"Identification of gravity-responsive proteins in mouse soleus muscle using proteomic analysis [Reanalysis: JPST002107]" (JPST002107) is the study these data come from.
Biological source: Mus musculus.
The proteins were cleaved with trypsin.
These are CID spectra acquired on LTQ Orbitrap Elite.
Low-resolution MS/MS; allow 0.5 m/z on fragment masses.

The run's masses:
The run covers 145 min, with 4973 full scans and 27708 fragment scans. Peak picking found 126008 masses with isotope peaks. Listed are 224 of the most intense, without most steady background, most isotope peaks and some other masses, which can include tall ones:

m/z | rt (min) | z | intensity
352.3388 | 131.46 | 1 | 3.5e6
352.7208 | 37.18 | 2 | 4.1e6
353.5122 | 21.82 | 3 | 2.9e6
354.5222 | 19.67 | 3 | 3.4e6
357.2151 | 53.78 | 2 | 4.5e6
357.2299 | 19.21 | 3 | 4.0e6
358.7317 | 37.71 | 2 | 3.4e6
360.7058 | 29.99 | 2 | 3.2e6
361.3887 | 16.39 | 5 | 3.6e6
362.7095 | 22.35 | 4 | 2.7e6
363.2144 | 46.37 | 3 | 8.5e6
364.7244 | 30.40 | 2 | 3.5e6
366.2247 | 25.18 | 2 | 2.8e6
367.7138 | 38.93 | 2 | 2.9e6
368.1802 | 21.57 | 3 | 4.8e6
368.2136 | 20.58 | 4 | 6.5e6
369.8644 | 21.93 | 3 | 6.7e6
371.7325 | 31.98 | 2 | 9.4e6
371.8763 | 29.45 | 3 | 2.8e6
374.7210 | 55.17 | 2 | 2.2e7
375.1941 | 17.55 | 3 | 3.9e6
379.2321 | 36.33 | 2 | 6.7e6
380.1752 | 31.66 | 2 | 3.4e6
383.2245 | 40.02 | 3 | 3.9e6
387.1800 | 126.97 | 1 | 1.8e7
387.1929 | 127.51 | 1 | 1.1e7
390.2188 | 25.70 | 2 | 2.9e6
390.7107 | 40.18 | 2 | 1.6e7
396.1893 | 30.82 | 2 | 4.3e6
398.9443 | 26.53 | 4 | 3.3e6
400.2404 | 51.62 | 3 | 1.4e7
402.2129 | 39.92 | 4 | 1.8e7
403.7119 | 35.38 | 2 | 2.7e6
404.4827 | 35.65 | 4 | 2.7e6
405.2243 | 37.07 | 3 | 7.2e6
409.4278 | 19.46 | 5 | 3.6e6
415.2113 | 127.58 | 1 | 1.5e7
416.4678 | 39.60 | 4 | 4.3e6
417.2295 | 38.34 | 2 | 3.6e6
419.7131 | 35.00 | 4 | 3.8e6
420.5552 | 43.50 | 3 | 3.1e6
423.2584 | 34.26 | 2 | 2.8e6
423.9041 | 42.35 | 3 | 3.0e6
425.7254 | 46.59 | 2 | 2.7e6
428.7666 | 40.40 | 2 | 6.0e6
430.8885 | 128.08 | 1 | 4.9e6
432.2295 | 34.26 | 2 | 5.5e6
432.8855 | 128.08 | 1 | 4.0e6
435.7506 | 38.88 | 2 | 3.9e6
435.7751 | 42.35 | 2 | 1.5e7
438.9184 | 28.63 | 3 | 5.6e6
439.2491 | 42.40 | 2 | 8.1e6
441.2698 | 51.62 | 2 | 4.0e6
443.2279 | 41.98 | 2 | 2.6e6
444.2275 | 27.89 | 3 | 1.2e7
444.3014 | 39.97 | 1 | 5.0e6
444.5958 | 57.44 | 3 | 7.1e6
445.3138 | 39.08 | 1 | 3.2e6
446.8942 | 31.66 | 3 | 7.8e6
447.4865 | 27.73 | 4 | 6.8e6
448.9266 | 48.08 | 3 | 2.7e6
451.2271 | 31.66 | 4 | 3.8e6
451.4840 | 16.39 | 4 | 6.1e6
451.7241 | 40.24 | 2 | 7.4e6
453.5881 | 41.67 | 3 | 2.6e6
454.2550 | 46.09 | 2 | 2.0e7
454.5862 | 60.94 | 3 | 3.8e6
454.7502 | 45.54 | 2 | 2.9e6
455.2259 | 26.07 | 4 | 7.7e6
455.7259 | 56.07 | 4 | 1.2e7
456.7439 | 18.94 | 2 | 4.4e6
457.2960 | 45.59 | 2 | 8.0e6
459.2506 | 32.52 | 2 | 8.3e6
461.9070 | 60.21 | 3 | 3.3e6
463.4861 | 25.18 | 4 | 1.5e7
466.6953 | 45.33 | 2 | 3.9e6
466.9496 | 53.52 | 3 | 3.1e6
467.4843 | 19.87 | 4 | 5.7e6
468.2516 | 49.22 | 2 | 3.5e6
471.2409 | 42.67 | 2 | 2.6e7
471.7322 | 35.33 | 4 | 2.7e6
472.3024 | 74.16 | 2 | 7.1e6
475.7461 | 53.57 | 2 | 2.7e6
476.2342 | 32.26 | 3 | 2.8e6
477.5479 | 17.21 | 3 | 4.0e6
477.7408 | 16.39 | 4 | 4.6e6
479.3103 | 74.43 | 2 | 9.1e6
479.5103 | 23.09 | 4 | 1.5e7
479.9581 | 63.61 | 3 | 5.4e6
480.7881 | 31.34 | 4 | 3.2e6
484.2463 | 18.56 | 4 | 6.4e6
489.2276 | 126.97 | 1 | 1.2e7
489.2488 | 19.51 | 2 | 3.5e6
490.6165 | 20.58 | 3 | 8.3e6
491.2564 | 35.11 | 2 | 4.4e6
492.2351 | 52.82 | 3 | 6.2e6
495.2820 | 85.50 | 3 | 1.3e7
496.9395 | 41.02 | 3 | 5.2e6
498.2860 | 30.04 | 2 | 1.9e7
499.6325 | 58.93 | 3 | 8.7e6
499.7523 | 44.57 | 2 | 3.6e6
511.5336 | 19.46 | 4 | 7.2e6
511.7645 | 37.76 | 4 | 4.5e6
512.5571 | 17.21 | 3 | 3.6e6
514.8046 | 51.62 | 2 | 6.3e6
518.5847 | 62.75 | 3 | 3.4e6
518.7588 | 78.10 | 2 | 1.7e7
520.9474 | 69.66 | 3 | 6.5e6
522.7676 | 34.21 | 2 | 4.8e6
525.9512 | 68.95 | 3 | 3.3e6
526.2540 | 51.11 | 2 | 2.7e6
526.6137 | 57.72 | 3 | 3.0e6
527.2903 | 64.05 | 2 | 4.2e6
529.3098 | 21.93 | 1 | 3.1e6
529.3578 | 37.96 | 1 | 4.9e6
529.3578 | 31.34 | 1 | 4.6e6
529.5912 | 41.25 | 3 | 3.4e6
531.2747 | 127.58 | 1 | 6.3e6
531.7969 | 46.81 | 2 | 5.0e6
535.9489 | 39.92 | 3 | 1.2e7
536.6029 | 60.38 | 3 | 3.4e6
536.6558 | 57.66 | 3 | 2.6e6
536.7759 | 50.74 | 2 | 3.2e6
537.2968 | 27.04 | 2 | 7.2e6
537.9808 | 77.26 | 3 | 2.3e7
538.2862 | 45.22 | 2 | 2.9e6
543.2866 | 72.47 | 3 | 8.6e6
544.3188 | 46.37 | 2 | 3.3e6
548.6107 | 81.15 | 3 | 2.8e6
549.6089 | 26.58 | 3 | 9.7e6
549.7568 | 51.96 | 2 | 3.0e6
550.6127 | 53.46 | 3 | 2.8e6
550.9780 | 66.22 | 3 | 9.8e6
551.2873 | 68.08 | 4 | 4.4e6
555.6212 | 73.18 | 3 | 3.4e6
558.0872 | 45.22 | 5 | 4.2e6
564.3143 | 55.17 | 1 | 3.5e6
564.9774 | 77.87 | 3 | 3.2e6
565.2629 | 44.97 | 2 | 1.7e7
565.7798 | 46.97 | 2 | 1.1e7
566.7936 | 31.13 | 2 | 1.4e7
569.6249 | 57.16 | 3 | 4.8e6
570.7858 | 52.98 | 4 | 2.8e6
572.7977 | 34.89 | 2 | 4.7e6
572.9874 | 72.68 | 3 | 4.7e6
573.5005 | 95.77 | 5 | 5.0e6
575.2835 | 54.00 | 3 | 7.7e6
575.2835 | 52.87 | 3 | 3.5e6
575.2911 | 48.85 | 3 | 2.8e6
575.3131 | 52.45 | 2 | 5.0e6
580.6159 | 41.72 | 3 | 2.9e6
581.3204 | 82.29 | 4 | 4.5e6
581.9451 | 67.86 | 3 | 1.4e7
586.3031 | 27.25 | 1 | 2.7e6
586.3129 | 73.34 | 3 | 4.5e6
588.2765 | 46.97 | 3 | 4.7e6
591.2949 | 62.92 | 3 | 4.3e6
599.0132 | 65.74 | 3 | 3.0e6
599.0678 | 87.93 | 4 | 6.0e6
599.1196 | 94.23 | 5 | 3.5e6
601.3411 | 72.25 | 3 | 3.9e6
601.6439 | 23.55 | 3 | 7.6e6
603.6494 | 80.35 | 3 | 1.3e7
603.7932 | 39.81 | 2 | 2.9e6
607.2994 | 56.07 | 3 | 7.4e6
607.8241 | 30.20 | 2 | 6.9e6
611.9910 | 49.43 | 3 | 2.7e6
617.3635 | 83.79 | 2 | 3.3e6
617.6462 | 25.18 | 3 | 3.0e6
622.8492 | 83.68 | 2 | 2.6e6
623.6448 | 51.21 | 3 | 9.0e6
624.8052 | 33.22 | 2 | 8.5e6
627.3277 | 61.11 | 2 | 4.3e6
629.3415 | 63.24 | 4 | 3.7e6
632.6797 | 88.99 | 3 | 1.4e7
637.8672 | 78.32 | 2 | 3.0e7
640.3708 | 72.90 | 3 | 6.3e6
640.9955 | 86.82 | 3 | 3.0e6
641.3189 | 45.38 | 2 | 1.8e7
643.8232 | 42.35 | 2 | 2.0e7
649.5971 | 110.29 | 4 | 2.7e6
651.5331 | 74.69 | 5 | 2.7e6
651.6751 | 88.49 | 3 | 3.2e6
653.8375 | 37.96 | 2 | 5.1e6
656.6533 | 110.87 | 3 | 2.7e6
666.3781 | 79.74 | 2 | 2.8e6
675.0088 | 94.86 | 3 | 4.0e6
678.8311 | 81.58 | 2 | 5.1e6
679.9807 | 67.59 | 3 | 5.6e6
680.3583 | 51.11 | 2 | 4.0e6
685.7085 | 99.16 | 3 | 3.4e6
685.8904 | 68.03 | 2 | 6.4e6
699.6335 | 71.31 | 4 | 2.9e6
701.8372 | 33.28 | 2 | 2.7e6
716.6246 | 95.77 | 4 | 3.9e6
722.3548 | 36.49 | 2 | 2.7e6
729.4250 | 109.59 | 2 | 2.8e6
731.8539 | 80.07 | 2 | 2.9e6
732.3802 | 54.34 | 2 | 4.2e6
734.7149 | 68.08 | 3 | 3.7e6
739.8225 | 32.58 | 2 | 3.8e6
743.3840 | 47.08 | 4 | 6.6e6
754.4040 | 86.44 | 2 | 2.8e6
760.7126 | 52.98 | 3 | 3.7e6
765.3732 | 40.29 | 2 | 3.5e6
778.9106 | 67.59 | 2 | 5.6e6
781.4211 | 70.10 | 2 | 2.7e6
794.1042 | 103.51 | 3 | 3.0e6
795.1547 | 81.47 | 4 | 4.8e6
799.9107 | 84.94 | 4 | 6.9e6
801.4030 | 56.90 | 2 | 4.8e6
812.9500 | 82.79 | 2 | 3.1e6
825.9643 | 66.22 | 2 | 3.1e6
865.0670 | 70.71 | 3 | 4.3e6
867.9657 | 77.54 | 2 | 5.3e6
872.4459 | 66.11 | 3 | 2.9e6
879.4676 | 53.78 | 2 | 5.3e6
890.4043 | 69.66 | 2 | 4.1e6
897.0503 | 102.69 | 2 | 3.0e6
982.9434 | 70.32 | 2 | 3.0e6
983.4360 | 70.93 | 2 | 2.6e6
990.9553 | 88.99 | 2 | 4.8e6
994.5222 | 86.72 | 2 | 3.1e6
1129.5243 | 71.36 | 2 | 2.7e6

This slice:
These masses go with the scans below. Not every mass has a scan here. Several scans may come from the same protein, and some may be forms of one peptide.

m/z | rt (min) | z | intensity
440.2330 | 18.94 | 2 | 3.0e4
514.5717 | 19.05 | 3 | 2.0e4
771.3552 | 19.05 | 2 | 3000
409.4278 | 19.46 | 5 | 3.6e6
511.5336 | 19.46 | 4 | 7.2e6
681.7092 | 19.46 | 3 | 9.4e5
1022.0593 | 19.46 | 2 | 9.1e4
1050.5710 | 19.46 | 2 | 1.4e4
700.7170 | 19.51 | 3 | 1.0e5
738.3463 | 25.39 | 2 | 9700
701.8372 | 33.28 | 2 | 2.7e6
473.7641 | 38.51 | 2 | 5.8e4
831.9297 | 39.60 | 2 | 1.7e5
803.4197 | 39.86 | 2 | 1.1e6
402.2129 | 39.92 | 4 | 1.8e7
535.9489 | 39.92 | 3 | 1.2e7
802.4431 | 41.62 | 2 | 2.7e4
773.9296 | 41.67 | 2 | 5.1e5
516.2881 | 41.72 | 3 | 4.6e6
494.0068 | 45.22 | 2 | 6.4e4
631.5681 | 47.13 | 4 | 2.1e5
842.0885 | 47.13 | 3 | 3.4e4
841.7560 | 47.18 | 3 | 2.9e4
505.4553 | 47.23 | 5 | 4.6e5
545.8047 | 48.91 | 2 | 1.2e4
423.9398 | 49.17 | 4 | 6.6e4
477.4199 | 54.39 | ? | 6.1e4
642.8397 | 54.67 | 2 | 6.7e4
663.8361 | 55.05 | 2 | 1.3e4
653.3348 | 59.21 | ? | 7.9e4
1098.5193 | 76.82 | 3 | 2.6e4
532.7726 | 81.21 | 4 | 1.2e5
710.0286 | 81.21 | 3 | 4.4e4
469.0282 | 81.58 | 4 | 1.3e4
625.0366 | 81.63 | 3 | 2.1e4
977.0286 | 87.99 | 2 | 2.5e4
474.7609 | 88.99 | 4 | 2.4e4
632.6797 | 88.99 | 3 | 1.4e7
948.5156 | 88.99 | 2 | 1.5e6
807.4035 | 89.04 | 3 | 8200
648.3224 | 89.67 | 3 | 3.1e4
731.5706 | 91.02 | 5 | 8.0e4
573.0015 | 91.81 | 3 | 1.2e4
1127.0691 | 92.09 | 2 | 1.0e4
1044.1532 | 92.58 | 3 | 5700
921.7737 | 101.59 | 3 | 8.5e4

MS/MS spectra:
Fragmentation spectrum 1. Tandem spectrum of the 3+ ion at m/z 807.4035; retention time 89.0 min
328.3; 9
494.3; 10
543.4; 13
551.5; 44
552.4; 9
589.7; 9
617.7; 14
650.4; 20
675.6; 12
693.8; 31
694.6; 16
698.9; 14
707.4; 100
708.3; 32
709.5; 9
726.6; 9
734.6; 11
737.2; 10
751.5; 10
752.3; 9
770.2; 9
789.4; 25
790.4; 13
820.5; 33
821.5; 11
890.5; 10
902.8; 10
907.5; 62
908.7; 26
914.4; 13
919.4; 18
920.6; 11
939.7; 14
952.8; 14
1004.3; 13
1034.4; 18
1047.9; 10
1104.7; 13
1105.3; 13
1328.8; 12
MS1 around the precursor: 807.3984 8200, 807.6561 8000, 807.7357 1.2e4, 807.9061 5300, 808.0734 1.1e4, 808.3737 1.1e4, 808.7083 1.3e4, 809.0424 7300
Labelled peaks: 328.3: b3 | 494.3: y4 | 543.4: b5 | 551.5: y5 | 552.4: y5 M+1 | 650.4: y6 | 693.8: y12(2+) | 707.4: y7 | 708.3: y7 M+1 | 751.5: y13(2+) | 820.5: y8 | 821.5: y8 M+1 | 890.5: y9-NH3 | 907.5: y9 | 908.7: y9 M+1 | 919.4: b8 | 920.6: b8 M+1 | 939.7: y16(2+) | 1034.4: b9 | 1104.7: y19(2+) | 1328.8: b11
Leading candidate: LVDSKNFDDYMK(+57.02)SLGVGFATR (70%); alternatively LVDSKNFDDYM(+57.02)KSLGVGFATR (5%)
The doubt is over which residue is modified.
From: Fatty acid-binding protein, heart (Fabp3, P11404), if the peptide is right

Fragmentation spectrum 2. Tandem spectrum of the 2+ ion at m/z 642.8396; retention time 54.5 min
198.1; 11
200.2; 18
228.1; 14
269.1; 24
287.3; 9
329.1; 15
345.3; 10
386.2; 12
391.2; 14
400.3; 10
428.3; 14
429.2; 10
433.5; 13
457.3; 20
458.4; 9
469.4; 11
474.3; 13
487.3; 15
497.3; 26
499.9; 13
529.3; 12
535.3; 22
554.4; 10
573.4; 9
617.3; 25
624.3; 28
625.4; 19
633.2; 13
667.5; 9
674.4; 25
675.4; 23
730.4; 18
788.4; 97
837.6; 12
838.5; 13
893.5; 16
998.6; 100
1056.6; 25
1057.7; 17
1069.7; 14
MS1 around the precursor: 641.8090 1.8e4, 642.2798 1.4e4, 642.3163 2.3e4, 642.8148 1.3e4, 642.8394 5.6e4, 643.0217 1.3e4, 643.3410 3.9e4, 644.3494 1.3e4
Labelled peaks: 198.1: b2-H2O | 269.1: b3-H2O | 287.3: b3 | 329.1: y3 | 400.3: y4 | 487.3: y5 | 497.3: b5 | 499.9: y10(2+) | 535.3: y11(2+) | 617.3: y6-NH3 | 788.4: y8 | 998.6: y10 | 1069.7: y11
Leading candidate: (+57.02)-ASAPLPGFSAPGR (70%)
From: Heat shock protein beta-6 (Hspb6, Q5EBG6), if the peptide is right

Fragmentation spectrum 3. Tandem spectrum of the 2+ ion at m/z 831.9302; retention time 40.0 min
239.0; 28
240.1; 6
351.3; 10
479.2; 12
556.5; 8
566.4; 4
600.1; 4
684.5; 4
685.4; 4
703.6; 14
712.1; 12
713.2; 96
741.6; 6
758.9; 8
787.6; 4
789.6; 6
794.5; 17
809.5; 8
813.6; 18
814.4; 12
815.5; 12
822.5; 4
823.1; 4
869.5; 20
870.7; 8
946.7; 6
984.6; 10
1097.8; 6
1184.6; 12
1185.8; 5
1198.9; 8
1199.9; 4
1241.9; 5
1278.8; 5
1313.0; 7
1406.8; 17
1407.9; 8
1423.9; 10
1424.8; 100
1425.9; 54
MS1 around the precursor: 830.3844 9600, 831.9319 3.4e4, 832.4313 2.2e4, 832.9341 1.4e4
Labelled peaks: 239.0: b2 | 479.2: y3 | 566.4: b5 | 600.1: y9(2+) | 713.2: y11(2+) | 741.6: y5 | 758.9: b12(2+) | 794.5: b7 | 823.1: precursor-H2O(2+) | 869.5: y6 | 984.6: y7 | 1097.8: y8 | 1184.6: b10 | 1198.9: y9 | 1199.9: y9 M+1 | 1406.8: y11-H2O | 1407.9: y11-H2O M+1 | 1424.8: y11 | 1425.9: y11 M+1
Leading candidate: THPETLDKFDK(+57.02)FK (60%)
From: Myoglobin (Mb, P04247), if the peptide is right

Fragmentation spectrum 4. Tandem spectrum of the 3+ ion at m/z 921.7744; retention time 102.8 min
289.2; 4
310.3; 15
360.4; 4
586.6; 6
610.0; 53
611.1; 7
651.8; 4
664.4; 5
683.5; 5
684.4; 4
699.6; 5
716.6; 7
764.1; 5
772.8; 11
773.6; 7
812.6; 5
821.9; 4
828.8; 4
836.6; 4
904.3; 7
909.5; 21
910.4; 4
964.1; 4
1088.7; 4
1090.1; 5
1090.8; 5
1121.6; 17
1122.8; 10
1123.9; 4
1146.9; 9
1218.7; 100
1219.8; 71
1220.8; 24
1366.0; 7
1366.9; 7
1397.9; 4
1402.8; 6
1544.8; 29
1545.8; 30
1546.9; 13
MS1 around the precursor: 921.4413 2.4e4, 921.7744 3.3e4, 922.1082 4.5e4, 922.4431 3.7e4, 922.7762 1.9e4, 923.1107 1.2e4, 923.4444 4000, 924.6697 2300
Labelled peaks: 310.3: y2 | 610.0: y11(2+) | 683.5: y12(2+) | 699.6: b12(2+) | 764.1: b13-H2O(2+) | 772.8: b13(2+) | 812.6: b14-H2O(2+) | 909.5: y8 | 910.4: y8 M+1 | 1121.6: y10 | 1122.8: y10 M+1 | 1218.7: y11 | 1219.8: y11 M+1 | 1397.9: b12 | 1544.8: b13 | 1545.8: b13 M+1
Leading candidate: FSKEEIDQMFAAFPPDVTGNLDYK as its M+1 isotope (75%)
From: Myosin regulatory light chain 2, ventricular/cardiac muscle isoform (Myl2, P51667), if the peptide is right

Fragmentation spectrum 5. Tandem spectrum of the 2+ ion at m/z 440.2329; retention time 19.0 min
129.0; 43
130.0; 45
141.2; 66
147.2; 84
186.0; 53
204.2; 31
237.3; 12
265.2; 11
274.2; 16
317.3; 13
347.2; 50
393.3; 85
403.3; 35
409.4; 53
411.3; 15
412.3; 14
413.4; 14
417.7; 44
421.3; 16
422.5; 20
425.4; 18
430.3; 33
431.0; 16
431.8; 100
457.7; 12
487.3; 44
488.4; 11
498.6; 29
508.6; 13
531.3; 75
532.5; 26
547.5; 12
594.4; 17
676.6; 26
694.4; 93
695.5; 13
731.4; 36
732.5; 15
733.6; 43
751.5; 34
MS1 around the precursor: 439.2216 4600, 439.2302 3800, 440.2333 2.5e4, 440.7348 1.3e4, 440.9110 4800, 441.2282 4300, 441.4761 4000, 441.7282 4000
Labelled peaks: 147.2: y1 | 393.3: y3 | 487.3: b4 | 488.4: b4 M+1 | 694.4: y6 | 695.5: y6 M+1
Leading candidate: K(+57.02)GEDFVK (25%); alternatively (+57.02)-KGEDFVK (15%); alternatively KGE(+57.02)DFVK (10%)
The doubt is over which residue is modified.
From: Malate dehydrogenase, mitochondrial (Mdh2, P08249), if the peptide is right

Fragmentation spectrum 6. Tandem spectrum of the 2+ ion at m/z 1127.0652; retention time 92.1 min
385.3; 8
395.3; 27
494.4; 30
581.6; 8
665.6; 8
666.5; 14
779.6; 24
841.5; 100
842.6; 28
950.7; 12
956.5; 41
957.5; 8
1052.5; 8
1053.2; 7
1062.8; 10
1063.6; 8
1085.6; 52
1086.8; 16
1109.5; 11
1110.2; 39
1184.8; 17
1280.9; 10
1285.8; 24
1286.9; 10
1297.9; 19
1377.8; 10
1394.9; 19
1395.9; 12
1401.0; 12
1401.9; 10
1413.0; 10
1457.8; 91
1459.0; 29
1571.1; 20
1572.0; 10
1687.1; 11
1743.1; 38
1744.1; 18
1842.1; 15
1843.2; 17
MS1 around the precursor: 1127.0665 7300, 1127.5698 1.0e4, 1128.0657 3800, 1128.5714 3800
Labelled peaks: 395.3: b3-NH3 | 494.4: b4-NH3 | 581.6: y5 | 665.6: b6-H2O | 666.5: b6-NH3 | 779.6: b7-NH3 | 841.5: y7 | 842.6: y7 M+1 | 950.7: b9-H2O | 956.5: y8 | 957.5: y8 M+1 | 1052.5: b10-NH3 | 1085.6: y9 | 1086.8: y9 M+1 | 1184.8: y10 | 1280.9: b12-NH3 | 1285.8: y11 | 1286.9: y11 M+1 | 1297.9: b12 | 1394.9: b13-H2O | 1401.0: y12 | 1401.9: y12 M+1 | 1413.0: b13 | 1457.8: y13 | 1459.0: y13 M+1 | 1571.1: y14 | 1572.0: y14 M+1 | 1743.1: y16 | 1744.1: y16 M+1 | 1842.1: y17 | 1843.2: y17 M+1
Leading candidate: (+57.02)-QILVGDIGDTVEDPYTSFVK (35%); alternatively QILVGD(+57.02)IGDTVEDPYTSFVK (10%)
The doubt is over which residue is modified.
From: Cofilin-2 (Cfl2, P45591), if the peptide is right

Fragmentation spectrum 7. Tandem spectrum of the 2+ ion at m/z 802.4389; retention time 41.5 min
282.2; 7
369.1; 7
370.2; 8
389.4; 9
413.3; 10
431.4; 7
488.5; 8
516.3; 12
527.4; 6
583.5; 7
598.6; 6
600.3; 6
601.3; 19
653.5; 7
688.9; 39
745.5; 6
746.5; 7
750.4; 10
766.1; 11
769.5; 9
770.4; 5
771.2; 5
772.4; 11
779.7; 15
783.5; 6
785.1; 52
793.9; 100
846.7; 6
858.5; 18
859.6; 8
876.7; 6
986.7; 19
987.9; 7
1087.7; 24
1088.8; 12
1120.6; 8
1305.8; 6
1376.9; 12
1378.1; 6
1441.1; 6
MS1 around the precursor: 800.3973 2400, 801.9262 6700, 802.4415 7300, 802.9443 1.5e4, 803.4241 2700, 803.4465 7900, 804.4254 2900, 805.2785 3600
Labelled peaks: 282.2: b3-NH3 | 369.1: b4-NH3 | 413.3: b8-H2O(2+) | 600.3: b6-H2O | 601.3: b6-NH3 | 653.5: y11(2+) | 688.9: y12(2+) | 746.5: b7 | 793.9: precursor-H2O(2+) | 858.5: y7 | 859.6: y7 M+1 | 986.7: y8 | 987.9: y8 M+1 | 1087.7: y9 | 1088.8: y9 M+1 | 1305.8: y11 | 1376.9: y12 | 1378.1: y12 M+1
Leading candidate: QVASMTKPTTIIE(+57.02)K (20%); alternatively QVASMTK(+57.02)PTTIIEK (5%); alternatively QVASMTKPTTIIEK(+57.02) (5%)
The doubt is over which residue is modified.
From: Fatty acid-binding protein, heart (Fabp3, P11404), if the peptide is right

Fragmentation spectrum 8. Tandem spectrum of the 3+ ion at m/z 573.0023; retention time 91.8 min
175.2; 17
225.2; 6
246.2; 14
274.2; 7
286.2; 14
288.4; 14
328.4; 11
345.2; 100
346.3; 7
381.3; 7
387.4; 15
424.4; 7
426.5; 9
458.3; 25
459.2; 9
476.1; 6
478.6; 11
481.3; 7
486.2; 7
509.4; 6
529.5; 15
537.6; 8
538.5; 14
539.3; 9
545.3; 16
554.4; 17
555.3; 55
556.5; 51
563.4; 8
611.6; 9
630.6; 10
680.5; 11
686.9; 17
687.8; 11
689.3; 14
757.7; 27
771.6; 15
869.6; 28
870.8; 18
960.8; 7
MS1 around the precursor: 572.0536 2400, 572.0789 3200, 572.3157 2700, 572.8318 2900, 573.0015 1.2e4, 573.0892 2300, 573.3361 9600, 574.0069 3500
Labelled peaks: 175.2: y1 | 288.4: y2 | 328.4: y3-NH3 | 345.2: y3 | 424.4: b8(2+) | 458.3: y4 | 459.2: y4 M+1 | 478.6: b4 | 611.6: y11-H2O(2+) | 630.6: b11(2+) | 686.9: b12(2+) | 757.7: y6 | 960.8: b9
Leading candidate: (+57.02)-LHAVPSQGLWLLGLR (60%); alternatively LH(+57.02)AVPSQGLWLLGLR (10%)
The doubt is over which residue is modified.
From: Tripartite motif-containing protein 72 (Trim72, Q1XH17), if the peptide is right

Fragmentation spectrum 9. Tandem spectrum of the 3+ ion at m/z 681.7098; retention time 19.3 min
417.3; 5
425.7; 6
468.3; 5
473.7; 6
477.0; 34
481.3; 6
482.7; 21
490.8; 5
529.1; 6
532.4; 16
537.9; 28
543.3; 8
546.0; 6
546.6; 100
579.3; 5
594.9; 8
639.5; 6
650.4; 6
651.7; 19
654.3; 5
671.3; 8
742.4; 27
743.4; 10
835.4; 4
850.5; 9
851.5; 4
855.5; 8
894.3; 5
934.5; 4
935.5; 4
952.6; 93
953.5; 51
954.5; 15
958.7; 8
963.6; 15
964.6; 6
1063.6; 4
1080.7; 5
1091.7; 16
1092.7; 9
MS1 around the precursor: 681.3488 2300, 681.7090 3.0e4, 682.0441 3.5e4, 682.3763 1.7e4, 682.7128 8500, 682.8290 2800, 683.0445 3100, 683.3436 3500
Labelled peaks: 425.7: b8(2+) | 477.0: y9(2+) | 482.7: b9(2+) | 543.3: y5 | 546.6: b10(2+) | 579.3: b5 | 594.9: b11(2+) | 650.4: b6 | 651.7: b12(2+) | 654.3: y6-NH3 | 671.3: y6 | 742.4: y7 | 743.4: y7 M+1 | 850.5: b8 | 851.5: b8 M+1 | 855.5: y8 | 934.5: y9-H2O | 952.6: y9 | 953.5: y9 M+1 | 963.6: b9 | 964.6: b9 M+1 | 1080.7: y10 | 1091.7: b10 | 1092.7: b10 M+1
Leading candidate: KKGQHAAEIQPLAQSHATK (99%)
From: Myoglobin (Mb, P04247)

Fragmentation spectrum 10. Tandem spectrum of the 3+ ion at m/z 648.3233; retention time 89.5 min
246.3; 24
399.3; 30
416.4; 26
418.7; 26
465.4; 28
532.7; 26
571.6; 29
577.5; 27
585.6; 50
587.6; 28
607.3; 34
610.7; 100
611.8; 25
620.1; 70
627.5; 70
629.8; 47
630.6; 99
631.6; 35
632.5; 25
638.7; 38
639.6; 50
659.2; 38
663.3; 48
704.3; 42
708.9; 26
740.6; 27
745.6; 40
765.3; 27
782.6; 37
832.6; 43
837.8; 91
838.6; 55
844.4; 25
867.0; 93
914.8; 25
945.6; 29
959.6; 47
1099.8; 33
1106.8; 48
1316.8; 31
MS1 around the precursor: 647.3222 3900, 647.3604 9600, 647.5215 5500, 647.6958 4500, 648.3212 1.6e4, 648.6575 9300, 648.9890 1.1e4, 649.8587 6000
Labelled peaks: 399.3: y3 | 585.6: y4 | 610.7: y9(2+) | 627.5: b6 | 659.2: y10(2+) | 740.6: y11(2+) | 745.6: y5 | 832.6: b14-H2O(2+) | 837.8: b8 | 844.4: y6 | 867.0: y14(2+) | 959.6: y7 | 1099.8: b10 | 1106.8: y8 | 1316.8: y10
Leading candidate: LPGPVYPIFDVC(+57.02)WHDK (99%)
From: Tripartite motif-containing protein 72 (Trim72, Q1XH17)

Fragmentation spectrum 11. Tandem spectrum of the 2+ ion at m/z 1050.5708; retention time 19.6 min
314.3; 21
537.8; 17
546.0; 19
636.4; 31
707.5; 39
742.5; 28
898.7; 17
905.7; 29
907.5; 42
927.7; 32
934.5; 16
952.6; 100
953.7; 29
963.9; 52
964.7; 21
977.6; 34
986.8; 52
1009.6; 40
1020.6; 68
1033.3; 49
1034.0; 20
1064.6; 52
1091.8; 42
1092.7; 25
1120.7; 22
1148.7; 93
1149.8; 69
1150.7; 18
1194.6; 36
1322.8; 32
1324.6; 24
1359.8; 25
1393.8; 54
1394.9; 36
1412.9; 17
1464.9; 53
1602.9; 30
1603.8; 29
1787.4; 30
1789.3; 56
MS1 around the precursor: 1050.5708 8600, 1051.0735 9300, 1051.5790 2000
Relative to scan 9, this peptide measures about 57.02 Da heavier. The peaks in common include that scan's y7 and y9. Shifted by that mass: that scan's b5 to 636.4, b6 to 707.5, b8 to 907.5, b9 to 1020.6, b10 to 1148.7.
Labelled peaks: 314.3: b2 | 636.4: b5 | 707.5: b6 | 742.5: y7 | 907.5: b8 | 934.5: y9-H2O | 952.6: y9 | 953.7: y9 M+1 | 977.6: b18(2+) or y18-H2O(2+) | 986.8: y18(2+) | 1020.6: b9 | 1120.7: a10 | 1148.7: b10 | 1149.8: b10 M+1 | 1322.8: y12 | 1393.8: y13 | 1394.9: y13 M+1 | 1412.9: b13-NH3 | 1464.9: y14
Leading candidate: KK(+57.02)GQHAAEIQPLAQSHATK (55%); alternatively KKGQH(+57.02)AAEIQPLAQSHATK (10%); alternatively K(+57.02)KGQHAAEIQPLAQSHATK (10%)
The doubt is over which residue is modified.
From: Myoglobin (Mb, P04247), if the peptide is right

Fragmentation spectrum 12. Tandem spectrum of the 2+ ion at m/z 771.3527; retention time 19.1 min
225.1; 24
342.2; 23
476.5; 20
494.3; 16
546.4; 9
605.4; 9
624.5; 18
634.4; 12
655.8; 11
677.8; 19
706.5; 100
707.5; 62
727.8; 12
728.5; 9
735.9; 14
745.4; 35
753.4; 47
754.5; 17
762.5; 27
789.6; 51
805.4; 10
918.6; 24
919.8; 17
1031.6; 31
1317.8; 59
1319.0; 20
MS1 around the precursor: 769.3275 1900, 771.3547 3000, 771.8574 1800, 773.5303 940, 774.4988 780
Labelled peaks: 225.1: b2 | 476.5: y4 | 494.3: b5-NH3 | 624.5: b6 | 727.8: y13(2+) | 753.4: b7 | 754.5: b7 M+1 | 762.5: precursor-H2O(2+) | 789.6: y7 | 918.6: y8 | 919.8: y8 M+1 | 1031.6: y9 | 1317.8: y12 | 1319.0: y12 M+1
Leading candidate: SHGDNLEGQQEATR (90%)
From: Transforming, acidic coiled-coil containing protein 2 (Tacc2, E9Q8T1)

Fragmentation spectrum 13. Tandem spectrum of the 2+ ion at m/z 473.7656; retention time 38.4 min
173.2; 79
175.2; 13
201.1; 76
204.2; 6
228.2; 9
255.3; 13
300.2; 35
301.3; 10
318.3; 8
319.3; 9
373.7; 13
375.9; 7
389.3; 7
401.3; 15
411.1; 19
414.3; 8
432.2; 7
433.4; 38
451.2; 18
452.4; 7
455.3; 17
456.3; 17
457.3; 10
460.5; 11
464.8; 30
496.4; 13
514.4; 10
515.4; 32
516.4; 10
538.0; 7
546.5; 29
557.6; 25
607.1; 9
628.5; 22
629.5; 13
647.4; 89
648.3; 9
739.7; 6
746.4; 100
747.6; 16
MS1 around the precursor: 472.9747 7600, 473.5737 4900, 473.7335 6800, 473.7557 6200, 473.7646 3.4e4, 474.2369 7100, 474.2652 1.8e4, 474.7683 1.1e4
Labelled peaks: 173.2: a2 | 201.1: b2 | 204.2: y1 | 300.2: b3 | 318.3: y3 | 373.7: y7(2+) | 401.3: b4 | 433.4: y4 | 464.8: precursor-H2O(2+) | 496.4: b5-H2O | 514.4: b5 | 546.5: y5 | 647.4: y6 | 648.3: y6 M+1 | 746.4: y7 | 747.6: y7 M+1
Leading candidate: SLVTLDGGK(+57.02) (55%); alternatively SLVTLD(+57.02)GGK (10%)
The doubt is over which residue is modified.
From: Fatty acid-binding protein, heart (Fabp3, P11404), if the peptide is right

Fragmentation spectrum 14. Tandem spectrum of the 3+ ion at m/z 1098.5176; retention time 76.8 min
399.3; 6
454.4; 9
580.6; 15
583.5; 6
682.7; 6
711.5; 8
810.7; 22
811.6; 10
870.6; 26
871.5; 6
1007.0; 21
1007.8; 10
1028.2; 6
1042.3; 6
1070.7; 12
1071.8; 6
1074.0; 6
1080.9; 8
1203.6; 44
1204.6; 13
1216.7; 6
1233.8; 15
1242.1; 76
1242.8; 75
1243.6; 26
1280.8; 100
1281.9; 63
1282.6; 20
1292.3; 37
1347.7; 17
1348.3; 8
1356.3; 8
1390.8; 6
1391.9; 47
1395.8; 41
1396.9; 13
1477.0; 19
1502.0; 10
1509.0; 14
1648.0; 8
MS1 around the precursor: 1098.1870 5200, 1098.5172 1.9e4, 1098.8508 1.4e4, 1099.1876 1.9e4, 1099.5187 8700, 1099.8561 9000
Labelled peaks: 399.3: b4 | 454.4: b9(2+) | 583.5: b6 | 711.5: b7 | 810.7: b8 | 811.6: b8 M+1 | 870.6: y6 | 871.5: y6 M+1 | 1028.2: y26(3+) | 1070.7: y8 | 1071.8: y8 M+1 | 1233.8: y20-H2O(2+) | 1242.8: y20(2+) | 1280.8: y10 | 1281.9: y10 M+1 | 1292.3: y21(2+) | 1356.3: y22(2+) | 1390.8: b13 | 1391.9: y23(2+) | 1395.8: y11 | 1396.9: y11 M+1 | 1477.0: y25(2+) | 1502.0: b14-H2O | 1509.0: y12
Leading candidate: LVEGLAQVPQ(+0.98)GHC(+57.02)EEHLDPLSIYC(+57.02)EQDR (25%); alternatively LVEGLAQVPQGHC(+57.02)EEHLDPLSIYC(+57.02)EQDR as its M+1 isotope (5%)
From: Tripartite motif-containing protein 72 (Trim72, Q1XH17), if the peptide is right

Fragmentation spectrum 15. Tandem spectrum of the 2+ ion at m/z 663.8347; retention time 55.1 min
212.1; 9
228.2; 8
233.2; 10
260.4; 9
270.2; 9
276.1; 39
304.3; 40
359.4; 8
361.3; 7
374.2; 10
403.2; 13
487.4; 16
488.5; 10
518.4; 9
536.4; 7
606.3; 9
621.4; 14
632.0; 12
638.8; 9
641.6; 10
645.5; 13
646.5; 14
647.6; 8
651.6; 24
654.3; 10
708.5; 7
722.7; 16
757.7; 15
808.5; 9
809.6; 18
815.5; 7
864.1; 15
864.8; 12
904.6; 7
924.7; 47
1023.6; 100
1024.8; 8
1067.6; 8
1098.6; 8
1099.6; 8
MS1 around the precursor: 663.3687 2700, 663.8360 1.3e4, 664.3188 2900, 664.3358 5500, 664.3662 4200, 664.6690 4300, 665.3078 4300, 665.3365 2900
Labelled peaks: 260.4: y2 | 276.1: a2 | 304.3: b2 | 359.4: y3 | 403.2: b3 | 518.4: b4 | 651.6: y5 | 722.7: y6 | 809.6: y7 | 924.7: y8 | 1023.6: y9 | 1024.8: y9 M+1 | 1067.6: b9
Leading candidate: (+57.02)-M(+15.99)VVDSAYEVIK (70%)
From: L-lactate dehydrogenase B chain (Ldhb, P16125), if the peptide is right

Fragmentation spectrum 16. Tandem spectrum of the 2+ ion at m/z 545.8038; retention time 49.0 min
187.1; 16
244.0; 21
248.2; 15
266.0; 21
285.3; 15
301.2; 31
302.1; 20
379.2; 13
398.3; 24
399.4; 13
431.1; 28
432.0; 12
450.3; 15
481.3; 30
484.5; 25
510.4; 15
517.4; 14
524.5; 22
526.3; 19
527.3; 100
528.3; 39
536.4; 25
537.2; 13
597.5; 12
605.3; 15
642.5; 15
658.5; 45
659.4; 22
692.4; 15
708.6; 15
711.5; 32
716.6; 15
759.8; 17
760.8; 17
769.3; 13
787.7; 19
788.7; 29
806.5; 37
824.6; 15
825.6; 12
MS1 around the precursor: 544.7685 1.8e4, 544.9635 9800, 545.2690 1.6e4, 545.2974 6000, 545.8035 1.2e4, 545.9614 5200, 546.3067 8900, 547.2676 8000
Labelled peaks: 285.3: b2 | 450.3: y3 | 510.4: b4-H2O | 692.4: y5 | 788.7: b6 | 806.5: y6
Leading candidate: (+43.01)-LKNELFQR (80%)
From: Hydroxyacyl-coenzyme A dehydrogenase, mitochondrial (Hadh, Q61425), if the peptide is right

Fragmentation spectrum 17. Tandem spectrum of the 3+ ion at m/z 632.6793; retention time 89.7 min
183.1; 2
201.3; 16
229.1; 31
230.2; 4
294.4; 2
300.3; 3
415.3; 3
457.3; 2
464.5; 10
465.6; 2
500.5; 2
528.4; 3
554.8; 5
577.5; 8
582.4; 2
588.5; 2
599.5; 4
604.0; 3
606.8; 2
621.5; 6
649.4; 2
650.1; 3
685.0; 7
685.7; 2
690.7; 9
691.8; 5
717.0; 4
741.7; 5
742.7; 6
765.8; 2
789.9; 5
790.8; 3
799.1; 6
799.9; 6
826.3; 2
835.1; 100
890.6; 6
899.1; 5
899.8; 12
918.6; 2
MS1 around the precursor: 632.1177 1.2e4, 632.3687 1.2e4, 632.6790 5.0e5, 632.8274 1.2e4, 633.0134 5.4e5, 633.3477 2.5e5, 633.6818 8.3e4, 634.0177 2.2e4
Labelled peaks: 201.3: a2 | 229.1: b2 | 294.4: y2 | 300.3: b3 | 415.3: b4 | 464.5: y4 | 465.6: y4 M+1 | 528.4: b5 | 577.5: y5 | 599.5: b6 | 604.0: b12(2+) | 685.0: y13(2+) | 690.7: y6 | 691.8: y6 M+1 | 717.0: b14(2+) | 741.7: y14(2+) | 799.1: y15(2+) | 899.1: y17(2+)
Leading candidate: VEADLAGHGQEVLIGLFK (99%)
From: Myoglobin (Mb, P04247)

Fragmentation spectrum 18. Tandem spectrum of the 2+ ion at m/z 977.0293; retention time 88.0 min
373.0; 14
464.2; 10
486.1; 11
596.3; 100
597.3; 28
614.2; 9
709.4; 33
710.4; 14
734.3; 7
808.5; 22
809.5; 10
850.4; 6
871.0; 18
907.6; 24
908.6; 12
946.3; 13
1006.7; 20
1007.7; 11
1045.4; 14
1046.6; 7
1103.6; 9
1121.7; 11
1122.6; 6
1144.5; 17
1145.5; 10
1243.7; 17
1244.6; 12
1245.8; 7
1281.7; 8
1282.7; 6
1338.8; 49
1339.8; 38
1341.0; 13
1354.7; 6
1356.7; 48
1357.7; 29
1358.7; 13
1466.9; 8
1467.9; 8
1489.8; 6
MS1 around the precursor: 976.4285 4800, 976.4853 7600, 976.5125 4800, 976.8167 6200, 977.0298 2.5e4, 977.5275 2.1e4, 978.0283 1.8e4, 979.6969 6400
Labelled peaks: 464.2: y4 | 850.4: b8 | 907.6: b9 | 908.6: b9 M+1 | 1103.6: y10 | 1354.7: y12 | 1489.8: b14
Leading candidate: VEADLAGH(+57.02)GQEVLIGLFK (20%); alternatively (+57.02)-VEADLAGHGQEVLIGLFK (15%)
The doubt is over which residue is modified.
From: Myoglobin (Mb, P04247), if the peptide is right

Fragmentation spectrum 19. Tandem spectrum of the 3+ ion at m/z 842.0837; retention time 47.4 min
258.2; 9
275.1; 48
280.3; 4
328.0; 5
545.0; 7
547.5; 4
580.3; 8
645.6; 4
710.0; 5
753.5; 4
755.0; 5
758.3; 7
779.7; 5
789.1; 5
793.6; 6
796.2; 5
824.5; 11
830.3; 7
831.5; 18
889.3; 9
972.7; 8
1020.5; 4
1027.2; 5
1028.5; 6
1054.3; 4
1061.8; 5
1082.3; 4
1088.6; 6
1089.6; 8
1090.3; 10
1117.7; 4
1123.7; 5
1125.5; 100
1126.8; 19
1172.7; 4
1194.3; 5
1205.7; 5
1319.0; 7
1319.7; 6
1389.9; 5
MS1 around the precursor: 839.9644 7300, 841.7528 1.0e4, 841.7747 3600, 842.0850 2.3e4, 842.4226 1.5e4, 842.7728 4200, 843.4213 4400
Labelled peaks: 258.2: b2-NH3 | 275.1: b2 | 545.0: y9(2+) | 580.3: b5 | 793.6: b7 | 831.5: y7 | 889.3: b8-H2O | 972.7: y17(2+) | 1020.5: b9 | 1054.3: y18(2+) | 1061.8: b18(2+) | 1088.6: y9 | 1089.6: y19(2+) | 1117.7: b10-NH3 | 1125.5: y20(2+) | 1205.7: b11 | 1389.9: y12
Leading candidate: HHAAYVNNLNATEEKYHEALAK as its M+1 isotope (60%); alternatively HHAAYVNNLN(+0.98)ATEEKYHEALAK (20%)
Deamidation and a 13C precursor both add about 1 Da.
From: Superoxide dismutase [Mn], mitochondrial (Sod2, P09671), if the peptide is right

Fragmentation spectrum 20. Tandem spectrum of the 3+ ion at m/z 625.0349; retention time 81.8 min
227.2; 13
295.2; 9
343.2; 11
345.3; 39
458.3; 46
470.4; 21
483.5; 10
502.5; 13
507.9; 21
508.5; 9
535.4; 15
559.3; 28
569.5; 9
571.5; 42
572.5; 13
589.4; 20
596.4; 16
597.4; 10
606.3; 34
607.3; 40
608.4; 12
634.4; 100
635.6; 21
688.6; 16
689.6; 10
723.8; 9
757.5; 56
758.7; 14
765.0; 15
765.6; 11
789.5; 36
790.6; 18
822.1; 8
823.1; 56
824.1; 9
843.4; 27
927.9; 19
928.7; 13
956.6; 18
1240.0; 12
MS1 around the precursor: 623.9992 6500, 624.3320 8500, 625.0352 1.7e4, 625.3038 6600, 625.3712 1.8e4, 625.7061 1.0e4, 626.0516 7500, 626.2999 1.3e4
Labelled peaks: 345.3: y3 | 458.3: y4 | 502.5: b10(2+) | 535.4: b5 | 559.3: b11(2+) | 571.5: y5 | 572.5: y5 M+1 | 606.3: y16(3+) | 634.4: b6 | 635.6: b6 M+1 | 757.5: y6 | 765.0: b14(2+) or y14-H2O(2+) | 927.9: y8 | 928.7: y8 M+1 | 1240.0: y11
Leading candidate: GRLHAVPSQGLWLLGLR (99%)
From: Tripartite motif-containing protein 72 (Trim72, Q1XH17)

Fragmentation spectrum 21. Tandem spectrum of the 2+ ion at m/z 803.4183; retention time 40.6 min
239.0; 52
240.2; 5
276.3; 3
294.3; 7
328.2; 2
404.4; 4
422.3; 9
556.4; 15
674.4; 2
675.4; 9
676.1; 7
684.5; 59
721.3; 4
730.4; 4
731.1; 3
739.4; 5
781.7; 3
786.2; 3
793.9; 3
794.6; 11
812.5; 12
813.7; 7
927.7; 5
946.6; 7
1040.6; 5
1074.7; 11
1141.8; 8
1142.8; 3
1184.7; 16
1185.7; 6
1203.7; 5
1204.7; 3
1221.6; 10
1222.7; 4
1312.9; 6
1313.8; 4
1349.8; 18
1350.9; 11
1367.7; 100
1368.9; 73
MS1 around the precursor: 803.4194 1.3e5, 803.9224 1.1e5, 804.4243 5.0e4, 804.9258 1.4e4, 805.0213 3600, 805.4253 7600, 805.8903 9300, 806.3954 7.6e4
Labelled peaks: 239.0: b2 | 276.3: y2-H2O | 294.3: y2 | 404.4: y3-H2O | 422.3: y3 | 675.4: y11-H2O(2+) | 684.5: y5 | 812.5: y6 | 813.7: y6 M+1 | 927.7: y7 | 1040.6: y8 | 1141.8: y9 | 1142.8: y9 M+1 | 1184.7: b10 | 1185.7: b10 M+1 | 1312.9: b11 | 1313.8: b11 M+1 | 1349.8: y11-H2O | 1350.9: y11-H2O M+1 | 1367.7: y11 | 1368.9: y11 M+1
Leading candidate: THPETLDKFDKFK (99%)
From: Myoglobin (Mb, P04247)

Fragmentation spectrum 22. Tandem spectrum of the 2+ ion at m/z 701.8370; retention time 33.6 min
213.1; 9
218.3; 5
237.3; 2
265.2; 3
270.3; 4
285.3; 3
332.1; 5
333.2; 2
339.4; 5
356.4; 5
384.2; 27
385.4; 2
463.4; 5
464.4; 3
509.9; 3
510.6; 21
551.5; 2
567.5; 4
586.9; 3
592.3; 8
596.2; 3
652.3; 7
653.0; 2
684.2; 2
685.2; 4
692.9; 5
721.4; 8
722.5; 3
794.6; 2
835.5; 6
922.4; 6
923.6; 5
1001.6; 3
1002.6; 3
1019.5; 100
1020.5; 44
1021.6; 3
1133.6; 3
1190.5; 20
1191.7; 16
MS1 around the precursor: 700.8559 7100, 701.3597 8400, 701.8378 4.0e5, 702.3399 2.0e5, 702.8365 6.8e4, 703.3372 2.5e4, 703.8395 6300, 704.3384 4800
Labelled peaks: 213.1: b2 | 218.3: y2 | 270.3: b3 | 332.1: y3 | 356.4: a4 | 384.2: b4 | 385.4: b4 M+1 | 510.6: y9(2+) | 567.5: y10(2+) | 592.3: y5 | 652.3: y12(2+) | 692.9: precursor-H2O(2+) | 721.4: y6 | 722.5: y6 M+1 | 835.5: y7 | 1001.6: y9-H2O | 1002.6: y9-NH3 | 1019.5: y9 | 1020.5: y9 M+1 | 1133.6: y10 | 1190.5: y11
Leading candidate: VLGNPSNEEMNAK (99%)
From: Myosin light chain 1/3, skeletal muscle isoform (Myl1, P05977)

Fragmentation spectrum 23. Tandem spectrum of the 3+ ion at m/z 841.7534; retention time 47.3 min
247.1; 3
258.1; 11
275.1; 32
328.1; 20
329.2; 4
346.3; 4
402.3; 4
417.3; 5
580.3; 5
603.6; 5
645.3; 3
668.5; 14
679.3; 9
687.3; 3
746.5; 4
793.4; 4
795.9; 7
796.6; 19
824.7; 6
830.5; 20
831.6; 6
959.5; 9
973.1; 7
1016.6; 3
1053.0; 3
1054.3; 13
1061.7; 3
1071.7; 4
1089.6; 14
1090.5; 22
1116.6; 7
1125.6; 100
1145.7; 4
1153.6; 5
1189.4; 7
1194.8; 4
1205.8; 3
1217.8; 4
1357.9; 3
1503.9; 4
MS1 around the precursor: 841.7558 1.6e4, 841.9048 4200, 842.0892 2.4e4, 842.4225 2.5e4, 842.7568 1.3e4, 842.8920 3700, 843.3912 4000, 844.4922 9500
Labelled peaks: 247.1: a2 | 258.1: b2-NH3 | 275.1: b2 | 328.1: b3-H2O | 346.3: b3 | 402.3: y4 | 417.3: b4 | 580.3: b5 | 603.6: b11(2+) | 668.5: y6 | 679.3: b6 | 793.4: b7 | 959.5: y8 | 1054.3: y18(2+) | 1061.7: b18(2+) | 1089.6: y19(2+) | 1153.6: b20(2+) | 1205.8: b11 | 1217.8: y10 | 1503.9: y13
Leading candidate: HHAAYVNNLNATEEKYHEALAK (99%)
From: Superoxide dismutase [Mn], mitochondrial (Sod2, P09671)

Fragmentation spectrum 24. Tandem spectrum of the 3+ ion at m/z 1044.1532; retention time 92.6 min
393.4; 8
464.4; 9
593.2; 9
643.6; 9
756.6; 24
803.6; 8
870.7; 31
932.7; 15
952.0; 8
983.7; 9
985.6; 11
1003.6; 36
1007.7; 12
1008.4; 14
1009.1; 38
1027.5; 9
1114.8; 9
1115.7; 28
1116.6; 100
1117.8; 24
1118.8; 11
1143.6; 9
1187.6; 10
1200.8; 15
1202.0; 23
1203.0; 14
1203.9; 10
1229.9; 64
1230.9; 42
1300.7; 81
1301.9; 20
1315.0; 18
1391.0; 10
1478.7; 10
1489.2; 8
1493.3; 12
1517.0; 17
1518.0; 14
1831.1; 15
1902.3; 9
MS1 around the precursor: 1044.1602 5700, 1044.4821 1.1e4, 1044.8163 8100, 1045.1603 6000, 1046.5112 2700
Labelled peaks: 393.4: y3 | 464.4: y4 | 756.6: y6 | 803.6: b6 | 870.7: y7 | 932.7: b7 | 983.7: y8 | 985.6: b8-H2O or b18-H2O(2+) | 1003.6: b8 | 1008.4: y18(2+) | 1116.6: b9 | 1143.6: y9 | 1200.8: y10 | 1229.9: b10 | 1230.9: b10 M+1 | 1300.7: b11 | 1301.9: b11 M+1 | 1315.0: y11 | 1517.0: y13 | 1518.0: y13 M+1 | 1831.1: y16 | 1902.3: y17
Leading candidate: (+57.02)-MKEEEVEALLAGQEDSNGC(+57.02)INYEAFVK (60%); alternatively MK(+57.02)EEEVEALLAGQEDSNGC(+57.02)INYEAFVK (5%)
The doubt is over which residue is modified.
From: Myosin light chain 1/3, skeletal muscle isoform (Myl1, P05977), if the peptide is right

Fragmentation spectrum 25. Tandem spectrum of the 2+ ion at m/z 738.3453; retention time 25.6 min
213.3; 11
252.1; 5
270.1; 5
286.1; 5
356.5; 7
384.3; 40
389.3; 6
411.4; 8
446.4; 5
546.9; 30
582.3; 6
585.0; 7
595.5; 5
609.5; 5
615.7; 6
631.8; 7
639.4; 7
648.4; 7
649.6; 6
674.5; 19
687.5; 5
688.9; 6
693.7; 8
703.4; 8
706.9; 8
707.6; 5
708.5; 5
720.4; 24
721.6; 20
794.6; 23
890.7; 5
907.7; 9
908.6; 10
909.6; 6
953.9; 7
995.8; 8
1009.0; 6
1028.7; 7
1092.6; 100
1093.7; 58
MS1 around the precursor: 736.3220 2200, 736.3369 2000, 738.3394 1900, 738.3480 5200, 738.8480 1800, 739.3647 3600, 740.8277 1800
Labelled peaks: 213.3: b2 | 252.1: b3-H2O | 270.1: b3 | 356.5: a4 | 384.3: b4 | 389.3: y3 | 546.9: y9(2+) | 648.4: y5-NH3 | 688.9: y12(2+) | 794.6: y6 or b8-NH3 | 908.6: y7 | 909.6: y7 M+1 | 1092.6: y9 | 1093.7: y9 M+1
Leading candidate: VLGNPSNEEM(+15.99)NAK(+57.02) (30%); alternatively VLGNPSNEE(+57.02)M(+15.99)NAK (20%); alternatively VLGNPSNE(+57.02)EM(+15.99)NAK (20%)
The doubt is over which residue is modified.
From: Myosin light chain 1/3, skeletal muscle isoform (Myl1, P05977), if the peptide is right

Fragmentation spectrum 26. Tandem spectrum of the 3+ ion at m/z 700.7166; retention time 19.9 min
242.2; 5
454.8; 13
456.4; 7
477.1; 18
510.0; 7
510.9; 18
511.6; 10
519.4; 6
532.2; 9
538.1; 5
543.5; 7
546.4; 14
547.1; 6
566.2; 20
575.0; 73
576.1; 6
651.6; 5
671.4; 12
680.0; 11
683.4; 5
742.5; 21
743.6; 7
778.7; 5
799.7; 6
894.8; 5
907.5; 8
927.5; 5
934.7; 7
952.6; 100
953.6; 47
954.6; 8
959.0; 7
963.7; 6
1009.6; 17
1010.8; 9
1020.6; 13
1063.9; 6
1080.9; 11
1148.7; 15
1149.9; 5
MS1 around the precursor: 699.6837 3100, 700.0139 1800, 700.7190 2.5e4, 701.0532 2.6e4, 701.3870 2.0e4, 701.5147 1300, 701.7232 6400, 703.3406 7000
Labelled peaks: 456.4: y4 | 477.1: y9(2+) | 510.9: b9(2+) | 543.5: y5 | 566.2: b10-H2O(2+) or b10-NH3(2+) | 575.0: b10(2+) | 671.4: y6 | 680.0: b12(2+) | 742.5: y7 | 743.6: y7 M+1 | 778.7: b7 | 907.5: b8 | 934.7: y9-H2O | 952.6: y9 | 953.6: y9 M+1 | 1020.6: b9 | 1148.7: b10 | 1149.9: b10 M+1
Leading candidate: (+57.02)-KKGQHAAEIQPLAQSHATK (30%); alternatively KK(+57.02)GQHAAEIQPLAQSHATK (15%); alternatively K(+57.02)KGQHAAEIQPLAQSHATK (10%); alternatively KKGQH(+57.02)AAEIQPLAQSHATK (10%)
The doubt is over which residue is modified.
From: Myoglobin (Mb, P04247), if the peptide is right

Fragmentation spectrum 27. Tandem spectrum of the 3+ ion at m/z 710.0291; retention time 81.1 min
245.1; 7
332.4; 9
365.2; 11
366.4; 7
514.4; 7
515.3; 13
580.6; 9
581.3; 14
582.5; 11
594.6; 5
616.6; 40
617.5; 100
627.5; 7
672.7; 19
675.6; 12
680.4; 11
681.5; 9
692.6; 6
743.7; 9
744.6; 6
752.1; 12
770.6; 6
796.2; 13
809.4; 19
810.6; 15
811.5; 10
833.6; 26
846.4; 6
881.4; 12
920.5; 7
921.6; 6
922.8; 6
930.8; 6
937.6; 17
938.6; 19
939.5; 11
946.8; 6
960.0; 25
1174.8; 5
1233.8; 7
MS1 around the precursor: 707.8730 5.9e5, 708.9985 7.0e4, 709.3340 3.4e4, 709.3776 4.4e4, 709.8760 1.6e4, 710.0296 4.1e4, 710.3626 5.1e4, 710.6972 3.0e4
Against scan 10, this peptide measures about 185.12 Da heavier. The peaks in common include that scan's b6. Moved by the same mass, divided by the ion's charge: that scan's y4 to 770.6 (y6 here), y14(2+) to 960.0 (y16(2+) here).
Labelled peaks: 332.4: y3 | 365.2: b4 | 515.3: y8(2+) | 627.5: b6 | 672.7: y17(3+) | 770.6: y6 | 809.4: a8 | 930.8: y15(2+) | 960.0: y16(2+)
Leading candidate: LPGPVYPIFDVC(+57.02)WHDKGK (90%)
From: Tripartite motif-containing protein 72 (Trim72, Q1XH17)

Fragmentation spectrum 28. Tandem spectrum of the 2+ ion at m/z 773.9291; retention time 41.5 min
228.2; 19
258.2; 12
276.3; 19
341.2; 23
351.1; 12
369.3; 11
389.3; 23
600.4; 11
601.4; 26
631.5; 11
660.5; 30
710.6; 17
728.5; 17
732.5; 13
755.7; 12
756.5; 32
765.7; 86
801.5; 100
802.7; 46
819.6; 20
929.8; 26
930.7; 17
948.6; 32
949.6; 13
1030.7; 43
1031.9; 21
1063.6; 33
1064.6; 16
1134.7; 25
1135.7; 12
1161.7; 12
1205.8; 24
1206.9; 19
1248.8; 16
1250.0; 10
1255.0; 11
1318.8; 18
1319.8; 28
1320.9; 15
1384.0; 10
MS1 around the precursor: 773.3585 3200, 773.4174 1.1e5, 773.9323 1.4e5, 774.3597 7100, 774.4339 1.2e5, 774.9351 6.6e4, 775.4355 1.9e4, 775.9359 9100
Labelled peaks: 228.2: b2 | 258.2: y2-H2O | 276.3: y2 | 369.3: b4-NH3 | 389.3: y3 | 600.4: b6-H2O | 601.4: b6-NH3 | 660.5: y12(2+) | 728.5: b7-H2O | 801.5: y7 | 802.7: y7 M+1 | 929.8: y8 | 930.7: y8 M+1 | 1030.7: y9 | 1031.9: y9 M+1 | 1161.7: y10 | 1248.8: y11 | 1250.0: y11 M+1 | 1319.8: y12 | 1320.9: y12 M+1
Leading candidate: QVASMTKPTTIIEK (99%)
From: Fatty acid-binding protein, heart (Fabp3, P11404)

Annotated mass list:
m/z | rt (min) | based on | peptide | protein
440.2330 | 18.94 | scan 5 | K(+57.02)GEDFVK (only a guess) | Mdh2, if the peptide is right
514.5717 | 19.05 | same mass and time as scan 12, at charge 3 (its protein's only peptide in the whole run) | SHGDNLEGQQEATR | Tacc2 (rests on one peptide)
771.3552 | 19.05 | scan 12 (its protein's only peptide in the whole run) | SHGDNLEGQQEATR | Tacc2 (rests on one peptide)
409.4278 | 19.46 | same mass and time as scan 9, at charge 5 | KKGQHAAEIQPLAQSHATK | Mb
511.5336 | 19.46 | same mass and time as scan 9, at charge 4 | KKGQHAAEIQPLAQSHATK | Mb
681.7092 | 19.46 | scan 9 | KKGQHAAEIQPLAQSHATK | Mb
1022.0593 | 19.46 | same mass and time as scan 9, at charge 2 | KKGQHAAEIQPLAQSHATK | Mb
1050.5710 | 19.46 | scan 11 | KK(+57.02)GQHAAEIQPLAQSHATK (uncertain) | Mb, if the peptide is right
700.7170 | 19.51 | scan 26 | (+57.02)-KKGQHAAEIQPLAQSHATK (only a guess) | Mb, if the peptide is right
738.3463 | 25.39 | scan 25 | VLGNPSNEEM(+15.99)NAK(+57.02) (only a guess) | Myl1, if the peptide is right
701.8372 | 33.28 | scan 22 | VLGNPSNEEMNAK | Myl1
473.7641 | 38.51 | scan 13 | SLVTLDGGK(+57.02) (uncertain) | Fabp3, if the peptide is right
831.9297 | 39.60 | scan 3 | THPETLDKFDK(+57.02)FK (uncertain) | Mb, if the peptide is right
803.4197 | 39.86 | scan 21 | THPETLDKFDKFK | Mb
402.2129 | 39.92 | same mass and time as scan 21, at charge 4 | THPETLDKFDKFK | Mb
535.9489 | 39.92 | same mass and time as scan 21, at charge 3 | THPETLDKFDKFK | Mb
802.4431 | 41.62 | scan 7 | QVASMTKPTTIIE(+57.02)K (only a guess) | Fabp3, if the peptide is right
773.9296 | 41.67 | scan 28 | QVASMTKPTTIIEK | Fabp3
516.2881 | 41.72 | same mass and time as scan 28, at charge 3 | QVASMTKPTTIIEK | Fabp3
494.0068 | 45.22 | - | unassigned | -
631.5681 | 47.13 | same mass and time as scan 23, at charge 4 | HHAAYVNNLNATEEKYHEALAK | Sod2
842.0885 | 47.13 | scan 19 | HHAAYVNNLNATEEKYHEALAK as its M+1 isotope (uncertain) | Sod2, if the peptide is right
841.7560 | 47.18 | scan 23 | HHAAYVNNLNATEEKYHEALAK | Sod2
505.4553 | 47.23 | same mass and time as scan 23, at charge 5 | HHAAYVNNLNATEEKYHEALAK | Sod2
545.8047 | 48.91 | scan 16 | (+43.01)-LKNELFQR (uncertain) | Hadh, if the peptide is right
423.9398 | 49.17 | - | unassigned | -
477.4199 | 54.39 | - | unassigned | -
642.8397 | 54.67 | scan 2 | (+57.02)-ASAPLPGFSAPGR (uncertain) | Hspb6, if the peptide is right
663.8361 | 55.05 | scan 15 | (+57.02)-M(+15.99)VVDSAYEVIK (uncertain) | Ldhb, if the peptide is right
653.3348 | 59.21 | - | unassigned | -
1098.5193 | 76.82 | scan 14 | LVEGLAQVPQ(+0.98)GHC(+57.02)EEHLDPLSIYC(+57.02)EQDR (only a guess) | Trim72, if the peptide is right
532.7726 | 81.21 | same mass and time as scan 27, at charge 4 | LPGPVYPIFDVC(+57.02)WHDKGK | Trim72
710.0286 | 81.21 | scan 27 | LPGPVYPIFDVC(+57.02)WHDKGK | Trim72
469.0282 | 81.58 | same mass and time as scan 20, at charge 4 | GRLHAVPSQGLWLLGLR | Trim72
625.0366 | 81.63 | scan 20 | GRLHAVPSQGLWLLGLR | Trim72
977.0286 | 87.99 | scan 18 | VEADLAGH(+57.02)GQEVLIGLFK (only a guess) | Mb, if the peptide is right
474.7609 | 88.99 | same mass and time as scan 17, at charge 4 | VEADLAGHGQEVLIGLFK | Mb
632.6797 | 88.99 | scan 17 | VEADLAGHGQEVLIGLFK | Mb
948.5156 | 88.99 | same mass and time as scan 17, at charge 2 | VEADLAGHGQEVLIGLFK | Mb
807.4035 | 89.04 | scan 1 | LVDSKNFDDYMK(+57.02)SLGVGFATR (uncertain) | Fabp3, if the peptide is right
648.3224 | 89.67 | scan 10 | LPGPVYPIFDVC(+57.02)WHDK | Trim72
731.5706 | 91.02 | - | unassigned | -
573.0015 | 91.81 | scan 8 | (+57.02)-LHAVPSQGLWLLGLR (uncertain) | Trim72, if the peptide is right
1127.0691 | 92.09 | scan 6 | (+57.02)-QILVGDIGDTVEDPYTSFVK (only a guess) | Cfl2, if the peptide is right
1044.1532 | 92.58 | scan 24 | (+57.02)-MKEEEVEALLAGQEDSNGC(+57.02)INYEAFVK (uncertain) | Myl1, if the peptide is right
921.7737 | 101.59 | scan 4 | FSKEEIDQMFAAFPPDVTGNLDYK as its M+1 isotope (uncertain) | Myl2, if the peptide is right

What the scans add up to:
- Scans 9, 17 and 21: 3 peptides of Myoglobin (Mb, P04247). These scans cover residues 18-48 and 79-97 of its 154 residues. Scans 3, 11, 18 and 26 may belong here too.
- Scans 10, 20 and 27: 3 peptides of Tripartite motif-containing protein 72 (Trim72, Q1XH17). These scans cover residues 370-386 and 445-462 of its 477 residues. Scans 8 and 14 may belong here too.